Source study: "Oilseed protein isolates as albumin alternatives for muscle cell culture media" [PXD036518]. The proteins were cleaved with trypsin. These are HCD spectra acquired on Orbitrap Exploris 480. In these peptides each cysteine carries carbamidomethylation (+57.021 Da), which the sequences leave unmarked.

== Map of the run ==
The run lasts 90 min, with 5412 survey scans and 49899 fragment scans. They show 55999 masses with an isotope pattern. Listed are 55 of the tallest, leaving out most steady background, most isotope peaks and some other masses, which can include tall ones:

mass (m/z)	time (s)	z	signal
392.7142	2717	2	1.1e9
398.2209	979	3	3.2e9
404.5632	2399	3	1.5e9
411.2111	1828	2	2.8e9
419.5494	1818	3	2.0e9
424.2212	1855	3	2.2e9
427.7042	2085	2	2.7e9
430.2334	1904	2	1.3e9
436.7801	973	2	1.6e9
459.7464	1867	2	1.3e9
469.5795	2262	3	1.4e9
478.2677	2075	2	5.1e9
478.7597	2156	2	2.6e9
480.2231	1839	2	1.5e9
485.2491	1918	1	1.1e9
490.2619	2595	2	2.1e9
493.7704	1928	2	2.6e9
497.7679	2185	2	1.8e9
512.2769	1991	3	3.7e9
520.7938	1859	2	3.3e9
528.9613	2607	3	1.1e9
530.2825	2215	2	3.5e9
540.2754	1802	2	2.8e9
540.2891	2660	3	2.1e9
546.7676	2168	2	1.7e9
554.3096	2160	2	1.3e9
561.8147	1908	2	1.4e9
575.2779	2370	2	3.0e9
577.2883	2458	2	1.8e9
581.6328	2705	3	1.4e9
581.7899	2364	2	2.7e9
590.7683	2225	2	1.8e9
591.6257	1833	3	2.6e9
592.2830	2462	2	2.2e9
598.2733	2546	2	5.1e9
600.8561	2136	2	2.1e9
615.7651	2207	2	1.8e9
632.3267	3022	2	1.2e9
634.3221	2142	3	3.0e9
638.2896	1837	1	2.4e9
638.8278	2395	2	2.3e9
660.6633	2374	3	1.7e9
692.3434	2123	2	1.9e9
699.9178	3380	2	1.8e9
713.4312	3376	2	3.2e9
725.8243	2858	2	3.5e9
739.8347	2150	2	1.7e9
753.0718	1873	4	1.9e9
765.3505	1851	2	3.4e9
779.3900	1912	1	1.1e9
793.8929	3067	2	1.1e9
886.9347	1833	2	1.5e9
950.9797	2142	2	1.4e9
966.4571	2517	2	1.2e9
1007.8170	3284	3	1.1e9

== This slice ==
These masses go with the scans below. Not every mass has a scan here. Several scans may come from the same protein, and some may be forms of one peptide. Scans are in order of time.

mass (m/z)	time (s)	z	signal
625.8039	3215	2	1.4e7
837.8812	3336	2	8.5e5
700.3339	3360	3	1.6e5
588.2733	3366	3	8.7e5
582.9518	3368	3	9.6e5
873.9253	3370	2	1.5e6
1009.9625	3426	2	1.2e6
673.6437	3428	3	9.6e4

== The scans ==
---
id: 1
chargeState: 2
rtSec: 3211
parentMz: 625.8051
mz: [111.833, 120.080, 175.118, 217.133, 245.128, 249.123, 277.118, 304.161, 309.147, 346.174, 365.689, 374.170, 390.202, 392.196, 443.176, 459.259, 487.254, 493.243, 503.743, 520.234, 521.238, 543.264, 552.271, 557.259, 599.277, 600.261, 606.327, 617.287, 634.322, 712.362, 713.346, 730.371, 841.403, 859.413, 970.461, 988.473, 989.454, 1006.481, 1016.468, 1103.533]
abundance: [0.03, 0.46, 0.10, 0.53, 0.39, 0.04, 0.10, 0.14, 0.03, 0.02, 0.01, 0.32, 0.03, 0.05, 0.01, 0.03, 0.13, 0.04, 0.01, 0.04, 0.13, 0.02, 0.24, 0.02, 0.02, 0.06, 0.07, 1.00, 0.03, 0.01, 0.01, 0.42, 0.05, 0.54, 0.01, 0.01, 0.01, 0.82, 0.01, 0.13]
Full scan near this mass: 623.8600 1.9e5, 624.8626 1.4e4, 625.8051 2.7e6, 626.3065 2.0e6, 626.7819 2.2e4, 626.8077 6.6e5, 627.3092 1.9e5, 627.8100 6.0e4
Fragment matches: 175.118 y1; 304.161 y2; 520.234 y4; 617.287 y5; 309.147 y5++; 730.371 y6; 365.689 y6++; 859.413 y7; 1006.481 y8; 503.743 y8++; 1103.533 y9; 552.271 y9++; 245.128 b2; 392.196 b3; 521.238 b4; 634.322 b5; 599.277 y5-H2O; 600.261 y5-NH3; 712.362 y6-H2O; 713.346 y6-NH3; 841.403 y7-H2O; 988.473 y8-H2O; 989.454 y8-NH3; 543.264 y9-H2O++; 217.133 a2; 493.243 a4; 606.327 a5; 249.123 internal FE-CO; 277.118 internal FE; 374.170 internal PFE; 390.202 internal FEL; 443.176 internal PSEE; 487.254 internal PFEL; 120.080 Imm-F
Likeliest peptide: FPFELPSEER
Est. probability: 0.99

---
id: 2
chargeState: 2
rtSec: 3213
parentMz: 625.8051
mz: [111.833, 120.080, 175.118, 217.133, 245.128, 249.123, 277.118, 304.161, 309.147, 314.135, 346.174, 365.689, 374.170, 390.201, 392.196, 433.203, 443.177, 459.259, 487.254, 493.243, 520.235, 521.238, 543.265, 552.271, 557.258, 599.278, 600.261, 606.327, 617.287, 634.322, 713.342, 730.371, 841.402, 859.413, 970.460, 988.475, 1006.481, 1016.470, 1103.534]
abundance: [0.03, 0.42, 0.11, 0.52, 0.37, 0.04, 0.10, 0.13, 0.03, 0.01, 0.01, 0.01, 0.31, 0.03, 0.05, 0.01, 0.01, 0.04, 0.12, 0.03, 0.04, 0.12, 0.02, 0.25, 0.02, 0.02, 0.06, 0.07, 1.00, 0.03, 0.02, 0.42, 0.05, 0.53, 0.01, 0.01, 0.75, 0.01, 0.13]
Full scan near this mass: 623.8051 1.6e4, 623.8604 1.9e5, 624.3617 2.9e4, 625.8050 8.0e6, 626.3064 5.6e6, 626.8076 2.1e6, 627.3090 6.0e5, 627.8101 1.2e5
Same precursor as scan 1 and at about the same time. Recurring here: scan 1's y5, y5++, y6, y6++, y7, y8, y9 and y9++.
Fragment matches: 175.118 y1; 304.161 y2; 433.203 y3; 520.235 y4; 617.287 y5; 309.147 y5++; 730.371 y6; 365.689 y6++; 859.413 y7; 1006.481 y8; 1103.534 y9; 552.271 y9++; 245.128 b2; 392.196 b3; 521.238 b4; 634.322 b5; 599.278 y5-H2O; 600.261 y5-NH3; 713.342 y6-NH3; 841.402 y7-H2O; 988.475 y8-H2O; 543.265 y9-H2O++; 217.133 a2; 493.243 a4; 606.327 a5; 249.123 internal FE-CO; 277.118 internal FE; 314.135 internal PSE; 374.170 internal PFE; 390.201 internal FEL; 443.177 internal PSEE; 487.254 internal PFEL; 120.080 Imm-F
Likeliest peptide: FPFELPSEER
Est. probability: 0.99

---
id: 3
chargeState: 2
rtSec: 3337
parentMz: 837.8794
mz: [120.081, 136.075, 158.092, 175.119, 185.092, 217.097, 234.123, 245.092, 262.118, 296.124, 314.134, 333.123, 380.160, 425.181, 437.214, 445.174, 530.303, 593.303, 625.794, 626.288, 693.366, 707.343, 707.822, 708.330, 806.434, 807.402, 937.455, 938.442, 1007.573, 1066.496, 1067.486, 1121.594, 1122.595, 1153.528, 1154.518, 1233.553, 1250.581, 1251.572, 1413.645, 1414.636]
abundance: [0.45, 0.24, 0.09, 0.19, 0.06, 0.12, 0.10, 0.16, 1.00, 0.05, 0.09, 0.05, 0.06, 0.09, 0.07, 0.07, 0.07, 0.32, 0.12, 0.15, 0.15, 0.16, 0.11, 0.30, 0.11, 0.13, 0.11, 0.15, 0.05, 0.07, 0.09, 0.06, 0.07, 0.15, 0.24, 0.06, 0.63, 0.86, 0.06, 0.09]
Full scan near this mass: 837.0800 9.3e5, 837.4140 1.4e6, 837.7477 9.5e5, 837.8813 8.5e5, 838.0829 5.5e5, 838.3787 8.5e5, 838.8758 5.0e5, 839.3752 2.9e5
Fragment matches: 175.119 y1; 437.214 y3; 593.303 y5; 707.343 y6; 937.455 y8; 1066.496 y9; 1153.528 y10; 1250.581 y11; 625.794 y11++; 1413.645 y12; 262.118 b2; 425.181 b3; 158.092 y1-NH3; 1233.553 y11-NH3; 245.092 b2-NH3; 234.123 a2; 185.092 internal PS; 296.124 internal PSE-H2O; 314.134 internal PSE; 445.174 internal PSEM; 120.081 Imm-F; 136.075 Imm-Y
Likeliest peptide: FNYPSEMVNGVFDR
Est. probability: 0.99

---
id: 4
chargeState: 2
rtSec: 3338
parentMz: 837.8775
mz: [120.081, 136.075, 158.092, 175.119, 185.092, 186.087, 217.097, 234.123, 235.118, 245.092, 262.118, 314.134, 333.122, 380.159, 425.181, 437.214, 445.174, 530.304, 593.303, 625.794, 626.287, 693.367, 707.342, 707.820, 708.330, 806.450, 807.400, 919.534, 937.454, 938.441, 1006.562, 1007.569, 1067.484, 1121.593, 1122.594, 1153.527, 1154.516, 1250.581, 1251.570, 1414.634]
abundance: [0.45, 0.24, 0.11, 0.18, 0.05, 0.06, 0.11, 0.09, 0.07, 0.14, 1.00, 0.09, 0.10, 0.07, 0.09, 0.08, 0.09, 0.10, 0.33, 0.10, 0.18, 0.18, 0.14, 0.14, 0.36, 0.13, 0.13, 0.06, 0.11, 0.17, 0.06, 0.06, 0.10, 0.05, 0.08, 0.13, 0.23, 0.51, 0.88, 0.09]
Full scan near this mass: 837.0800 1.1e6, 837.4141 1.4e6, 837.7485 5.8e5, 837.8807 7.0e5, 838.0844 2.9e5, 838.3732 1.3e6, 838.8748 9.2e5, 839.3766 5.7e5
Same precursor as scan 3 and at about the same time. The peaks in common include that scan's y1, y3, y5, y6, y8, y10, y11 and y11++.
Fragment matches: 175.119 y1; 437.214 y3; 593.303 y5; 707.342 y6; 937.454 y8; 1153.527 y10; 1250.581 y11; 625.794 y11++; 262.118 b2; 425.181 b3; 158.092 y1-NH3; 245.092 b2-NH3; 234.123 a2; 185.092 internal PS; 314.134 internal PSE; 445.174 internal PSEM; 120.081 Imm-F; 136.075 Imm-Y
Likeliest peptide: FNYPSEMVNGVFDR
Est. probability: 0.99

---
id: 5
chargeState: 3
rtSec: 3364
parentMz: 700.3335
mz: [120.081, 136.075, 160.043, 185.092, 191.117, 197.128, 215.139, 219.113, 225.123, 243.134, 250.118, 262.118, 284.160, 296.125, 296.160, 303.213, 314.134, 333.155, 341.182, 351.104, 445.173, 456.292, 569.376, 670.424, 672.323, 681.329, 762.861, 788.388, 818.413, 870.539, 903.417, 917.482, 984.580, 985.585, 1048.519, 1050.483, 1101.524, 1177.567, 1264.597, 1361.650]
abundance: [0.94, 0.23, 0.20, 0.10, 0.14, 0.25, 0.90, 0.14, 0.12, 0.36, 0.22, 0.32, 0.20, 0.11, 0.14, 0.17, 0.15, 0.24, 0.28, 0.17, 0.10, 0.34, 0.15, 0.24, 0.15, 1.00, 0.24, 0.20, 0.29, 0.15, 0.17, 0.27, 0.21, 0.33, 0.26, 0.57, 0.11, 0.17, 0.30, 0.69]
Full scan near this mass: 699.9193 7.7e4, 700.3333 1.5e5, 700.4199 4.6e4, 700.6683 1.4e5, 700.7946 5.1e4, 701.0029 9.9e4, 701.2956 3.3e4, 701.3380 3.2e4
Fragment matches: 303.213 y2; 818.413 y7; 917.482 y8; 1048.519 y9; 1177.567 y10; 1264.597 y11; 1361.650 y12; 681.329 y12++; 762.861 y13++; 243.134 b2; 672.323 y12-H2O++; 225.123 b2-H2O; 296.160 b3-H2O; 215.139 a2; 185.092 internal PS; 191.117 internal AF-CO; 219.113 internal AF; 262.118 internal FN; 296.125 internal PSE-H2O; 314.134 internal PSE; 333.155 internal AFN; 445.173 internal PSEM; 120.081 Imm-F; 136.075 Imm-Y
Likeliest peptide: ELAFNYPSEMVN(-17.03)GVFDRK
Est. probability: 0.70

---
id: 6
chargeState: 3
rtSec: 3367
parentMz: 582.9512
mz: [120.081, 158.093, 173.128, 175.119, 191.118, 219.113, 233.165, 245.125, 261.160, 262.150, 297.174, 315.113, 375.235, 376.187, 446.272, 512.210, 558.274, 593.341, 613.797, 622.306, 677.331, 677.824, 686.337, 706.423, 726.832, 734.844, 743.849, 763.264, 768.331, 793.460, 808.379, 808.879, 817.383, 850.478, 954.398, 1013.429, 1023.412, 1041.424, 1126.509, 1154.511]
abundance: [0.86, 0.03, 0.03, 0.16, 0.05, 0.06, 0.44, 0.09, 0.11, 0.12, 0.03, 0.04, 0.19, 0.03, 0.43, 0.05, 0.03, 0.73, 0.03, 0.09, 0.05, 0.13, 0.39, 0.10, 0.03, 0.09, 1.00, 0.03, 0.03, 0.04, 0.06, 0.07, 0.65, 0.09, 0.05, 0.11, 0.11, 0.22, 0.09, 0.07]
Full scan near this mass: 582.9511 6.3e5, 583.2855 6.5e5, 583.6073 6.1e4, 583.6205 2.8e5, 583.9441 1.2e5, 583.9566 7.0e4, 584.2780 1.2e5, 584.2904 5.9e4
Fragment matches: 175.119 y1; 262.150 y2; 375.235 y3; 446.272 y4; 593.341 y5; 297.174 y5++; 706.423 y6; 793.460 y7; 850.478 y8; 558.274 y10++; 622.306 y11++; 686.337 y12++; 743.849 y13++; 817.383 y14++; 261.160 b2; 376.187 b3; 954.398 b8; 1041.424 b9; 1154.511 b10; 158.093 y1-NH3; 245.125 y2-NH3; 613.797 y11-NH3++; 677.331 y12-H2O++; 677.824 y12-NH3++; 734.844 y13-H2O++; 808.379 y14-H2O++; 1023.412 b9-H2O; 233.165 a2; 1013.429 a9; 1126.509 a10; 191.118 internal FA-CO; 219.113 internal FA; 120.081 Imm-F; 808.879 y14-H2O++ isotope
Likeliest peptide: LFDQQNEGSIFAISR with a sodium ion in place of a proton (+21.982 Da); the site is not settled
Est. probability: 0.90

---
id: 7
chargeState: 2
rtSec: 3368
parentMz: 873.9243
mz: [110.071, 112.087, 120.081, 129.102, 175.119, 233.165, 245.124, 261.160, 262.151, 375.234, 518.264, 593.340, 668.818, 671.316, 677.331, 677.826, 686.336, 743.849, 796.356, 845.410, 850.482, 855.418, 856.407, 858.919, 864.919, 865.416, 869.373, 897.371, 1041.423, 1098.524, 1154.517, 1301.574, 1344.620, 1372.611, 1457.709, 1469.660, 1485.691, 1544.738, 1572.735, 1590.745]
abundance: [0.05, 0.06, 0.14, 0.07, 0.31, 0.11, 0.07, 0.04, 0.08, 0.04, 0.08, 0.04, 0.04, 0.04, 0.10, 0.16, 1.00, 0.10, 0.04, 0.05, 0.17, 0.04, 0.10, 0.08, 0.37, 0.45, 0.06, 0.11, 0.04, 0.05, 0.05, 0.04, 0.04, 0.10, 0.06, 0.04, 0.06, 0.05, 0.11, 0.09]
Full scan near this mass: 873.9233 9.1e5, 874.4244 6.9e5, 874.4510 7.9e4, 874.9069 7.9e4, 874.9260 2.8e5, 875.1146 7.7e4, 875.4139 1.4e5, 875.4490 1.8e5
The same neutral mass as scan 6, at another charge and at about the same time. A modification may sit on another residue here, which would move the fragments between the two sites. Recurring here: that scan's b9, b10, y1, y2, y3, y5, y8 and y13++.
Fragment matches: 175.119 y1; 262.151 y2; 375.234 y3; 593.340 y5; 850.482 y8; 743.849 y13++; 261.160 b2; 897.371 b7; 1041.423 b9; 1154.517 b10; 1301.574 b11; 1372.611 b12; 1485.691 b13; 1572.735 b14; 245.124 y2-NH3; 1469.660 y13-NH3; 233.165 a2; 869.373 a7; 1344.620 a12; 1457.709 a13; 1544.738 a14; 864.919 precursor-H2O++; 865.416 precursor-NH3++; 112.087 Imm-R-NH3; 120.081 Imm-F
Likeliest peptide: LFDQQNEGSIFAISR with a sodium ion in place of a proton (+21.982 Da); the site is not settled
Est. probability: 0.90

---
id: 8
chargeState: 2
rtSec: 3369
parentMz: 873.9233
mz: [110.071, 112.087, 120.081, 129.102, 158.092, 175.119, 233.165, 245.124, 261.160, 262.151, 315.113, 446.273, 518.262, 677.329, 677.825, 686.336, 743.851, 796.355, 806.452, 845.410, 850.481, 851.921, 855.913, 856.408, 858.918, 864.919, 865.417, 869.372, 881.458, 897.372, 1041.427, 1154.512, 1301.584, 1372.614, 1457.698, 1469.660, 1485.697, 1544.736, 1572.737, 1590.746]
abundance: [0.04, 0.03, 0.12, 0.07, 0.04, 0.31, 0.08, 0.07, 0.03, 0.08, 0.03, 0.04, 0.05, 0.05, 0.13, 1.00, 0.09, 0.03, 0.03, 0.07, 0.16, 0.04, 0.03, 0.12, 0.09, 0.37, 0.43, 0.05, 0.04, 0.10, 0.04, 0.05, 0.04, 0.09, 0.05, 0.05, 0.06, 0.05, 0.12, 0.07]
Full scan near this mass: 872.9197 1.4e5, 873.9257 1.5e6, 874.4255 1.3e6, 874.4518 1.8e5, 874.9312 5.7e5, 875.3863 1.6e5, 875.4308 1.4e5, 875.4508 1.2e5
Same neutral mass as scan 6, in a different charge state and at about the same time. A modification may sit on another residue here, which would move the fragments between the two sites. Shared peaks include that scan's b2, b9, b10, y1, y2, y4, y8 and y13++.
Fragment matches: 175.119 y1; 262.151 y2; 446.273 y4; 850.481 y8; 743.851 y13++; 261.160 b2; 897.372 b7; 1041.427 b9; 1154.512 b10; 1301.584 b11; 1372.614 b12; 1485.697 b13; 1572.737 b14; 158.092 y1-NH3; 245.124 y2-NH3; 1469.660 y13-NH3; 233.165 a2; 1457.698 a13; 1544.736 a14; 864.919 precursor-H2O++; 865.417 precursor-NH3++; 112.087 Imm-R-NH3; 120.081 Imm-F
Likeliest peptide: LFDQQNEGSIFAISR plus a sodium ion in place of a proton (+21.982 Da), site not determined
Est. probability: 0.90

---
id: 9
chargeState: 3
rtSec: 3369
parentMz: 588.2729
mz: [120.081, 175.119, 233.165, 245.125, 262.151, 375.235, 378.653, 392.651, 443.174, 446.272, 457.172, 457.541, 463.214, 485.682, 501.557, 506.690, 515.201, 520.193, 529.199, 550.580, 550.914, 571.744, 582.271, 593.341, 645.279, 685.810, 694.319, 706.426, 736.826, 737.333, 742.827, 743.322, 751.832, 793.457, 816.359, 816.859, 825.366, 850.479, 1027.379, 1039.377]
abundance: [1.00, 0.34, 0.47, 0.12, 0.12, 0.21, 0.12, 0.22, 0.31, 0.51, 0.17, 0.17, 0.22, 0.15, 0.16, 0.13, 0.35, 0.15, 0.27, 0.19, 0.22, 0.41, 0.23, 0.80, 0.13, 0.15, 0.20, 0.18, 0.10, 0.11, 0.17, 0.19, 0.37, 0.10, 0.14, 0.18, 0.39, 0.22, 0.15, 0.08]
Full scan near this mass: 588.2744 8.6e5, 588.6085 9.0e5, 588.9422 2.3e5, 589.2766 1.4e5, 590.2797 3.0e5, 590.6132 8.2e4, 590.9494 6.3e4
Against scan 7, the neutral mass is about 15.96 Da heavier. Shared peaks include that scan's y1, y2, y3, y5 and y8. Moved by the same mass, divided by the ion's charge: that scan's y13++ to 751.832.
Fragment matches: 175.119 y1; 262.151 y2; 375.235 y3; 446.272 y4; 593.341 y5; 706.426 y6; 793.457 y7; 850.479 y8; 751.832 y13++; 501.557 y13+++; 825.366 y14++; 550.580 y14+++; 245.125 y2-NH3; 742.827 y13-H2O++; 743.322 y13-NH3++; 816.359 y14-H2O++; 816.859 y14-NH3++; 1039.377 b9-H2O; 233.165 a2; 582.271 precursor-H2O+++; 120.081 Imm-F; 550.914 y14+++ isotope
Likeliest peptide: LFDQQNEGSIFAISR with a calcium ion in place of two protons (+37.947 Da); the site is not settled
Est. probability: 0.90

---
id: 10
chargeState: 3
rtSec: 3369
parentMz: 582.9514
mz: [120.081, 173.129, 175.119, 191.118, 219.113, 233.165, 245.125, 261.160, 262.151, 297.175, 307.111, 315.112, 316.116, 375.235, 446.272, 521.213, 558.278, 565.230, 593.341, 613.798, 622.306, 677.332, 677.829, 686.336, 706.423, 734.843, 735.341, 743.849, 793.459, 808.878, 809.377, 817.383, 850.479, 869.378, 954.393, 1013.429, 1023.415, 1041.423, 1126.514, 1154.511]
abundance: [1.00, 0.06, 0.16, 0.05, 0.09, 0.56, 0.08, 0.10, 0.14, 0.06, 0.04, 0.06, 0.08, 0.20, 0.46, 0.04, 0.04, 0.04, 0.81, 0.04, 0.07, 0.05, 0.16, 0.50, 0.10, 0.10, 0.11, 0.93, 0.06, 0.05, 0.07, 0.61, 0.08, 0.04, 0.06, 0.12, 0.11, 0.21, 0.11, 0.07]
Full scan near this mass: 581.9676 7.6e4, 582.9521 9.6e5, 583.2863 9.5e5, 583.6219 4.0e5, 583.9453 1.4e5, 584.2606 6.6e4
The same neutral mass as scan 8, in a different charge state and at about the same time. A modification may sit on another residue here, which would move the fragments between the two sites. Recurring here: that scan's b2, b9, b10, y1, y2, y4, y8 and y13++.
Fragment matches: 175.119 y1; 262.151 y2; 375.235 y3; 446.272 y4; 593.341 y5; 297.175 y5++; 706.423 y6; 793.459 y7; 850.479 y8; 558.278 y10++; 622.306 y11++; 686.336 y12++; 743.849 y13++; 817.383 y14++; 261.160 b2; 954.393 b8; 1041.423 b9; 1154.511 b10; 245.125 y2-NH3; 613.798 y11-NH3++; 677.332 y12-H2O++; 677.829 y12-NH3++; 734.843 y13-H2O++; 735.341 y13-NH3++; 808.878 y14-NH3++; 1023.415 b9-H2O; 233.165 a2; 1013.429 a9; 1126.514 a10; 191.118 internal FA-CO; 219.113 internal FA; 120.081 Imm-F; 809.377 y14-NH3++ isotope
Likeliest peptide: LFDQQNEGSIFAISR and a sodium ion in place of a proton (+21.982 Da), position not fixed by the fragments
Est. probability: 0.90

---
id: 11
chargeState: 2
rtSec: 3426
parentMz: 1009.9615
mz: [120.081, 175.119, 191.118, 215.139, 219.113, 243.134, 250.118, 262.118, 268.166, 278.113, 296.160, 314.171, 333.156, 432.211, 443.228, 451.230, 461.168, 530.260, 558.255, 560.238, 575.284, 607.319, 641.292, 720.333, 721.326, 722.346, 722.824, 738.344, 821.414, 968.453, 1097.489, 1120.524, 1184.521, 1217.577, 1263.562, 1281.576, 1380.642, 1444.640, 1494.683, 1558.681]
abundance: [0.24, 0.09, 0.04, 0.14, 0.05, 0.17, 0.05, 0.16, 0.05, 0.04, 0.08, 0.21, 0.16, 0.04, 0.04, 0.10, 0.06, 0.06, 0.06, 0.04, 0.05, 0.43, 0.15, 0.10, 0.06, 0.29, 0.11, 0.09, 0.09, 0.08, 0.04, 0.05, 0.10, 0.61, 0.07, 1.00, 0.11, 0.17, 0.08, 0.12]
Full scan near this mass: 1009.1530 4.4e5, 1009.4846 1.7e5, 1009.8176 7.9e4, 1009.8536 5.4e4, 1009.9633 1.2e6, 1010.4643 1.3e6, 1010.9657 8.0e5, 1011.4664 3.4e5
Fragment matches: 175.119 y1; 451.230 y3; 607.319 y5; 722.346 y6; 821.414 y7; 968.453 y8; 1097.489 y9; 1184.521 y10; 1281.576 y11; 641.292 y11++; 1444.640 y12; 722.824 y12++; 1558.681 y13; 243.134 b2; 314.171 b3; 575.284 b5; 738.344 b6; 1120.524 y10-CH4SO; 1217.577 y11-CH4SO; 1263.562 y11-H2O; 1380.642 y12-CH4SO; 1494.683 y13-CH4SO; 296.160 b3-H2O; 443.228 b4-H2O; 558.255 b5-NH3; 720.333 b6-H2O; 215.139 a2; 191.118 internal AF-CO; 219.113 internal AF; 250.118 internal NY-CO; 262.118 internal FN; 278.113 internal NY; 333.156 internal AFN; 461.168 internal PSEM(+15.99); 560.238 internal PSEM(+15.99)V; 120.081 Imm-F
Likeliest peptide: ELAFNYPSEM(+15.99)VN(+0.98)GVFER
Est. probability: 0.99

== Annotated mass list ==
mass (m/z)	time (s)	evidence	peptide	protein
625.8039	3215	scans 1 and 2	FPFELPSEER	a variant or close relative of SBP
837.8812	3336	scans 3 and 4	FNYPSEMVNGVFDR	a variant or close relative of SBP
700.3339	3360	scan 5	ELAFNYPSEMVN(-17.03)GVFDRK (uncertain)	a variant or close relative of SBP, if the peptide is right
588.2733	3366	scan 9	LFDQQNEGSIFAISR plus a calcium ion in place of two protons (+37.947 Da), site not determined	a variant or close relative of SBP
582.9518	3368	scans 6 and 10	LFDQQNEGSIFAISR plus a sodium ion in place of a proton (+21.982 Da), site not determined	a variant or close relative of SBP
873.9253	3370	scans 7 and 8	LFDQQNEGSIFAISR with a sodium ion in place of a proton (+21.982 Da) (unlocalised)	a variant or close relative of SBP
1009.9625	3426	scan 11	ELAFNYPSEM(+15.99)VN(+0.98)GVFER	a variant or close relative of SBP
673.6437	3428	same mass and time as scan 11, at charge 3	ELAFNYPSEM(+15.99)VN(+0.98)GVFER	a variant or close relative of SBP

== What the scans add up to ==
- Scans 1, 2, 3, 4, 6, 7, 8, 9, 10 and 11: 4 peptides of Sucrose-binding protein (SBP, Q04672) or of its close relatives. Scan 5 may belong here too.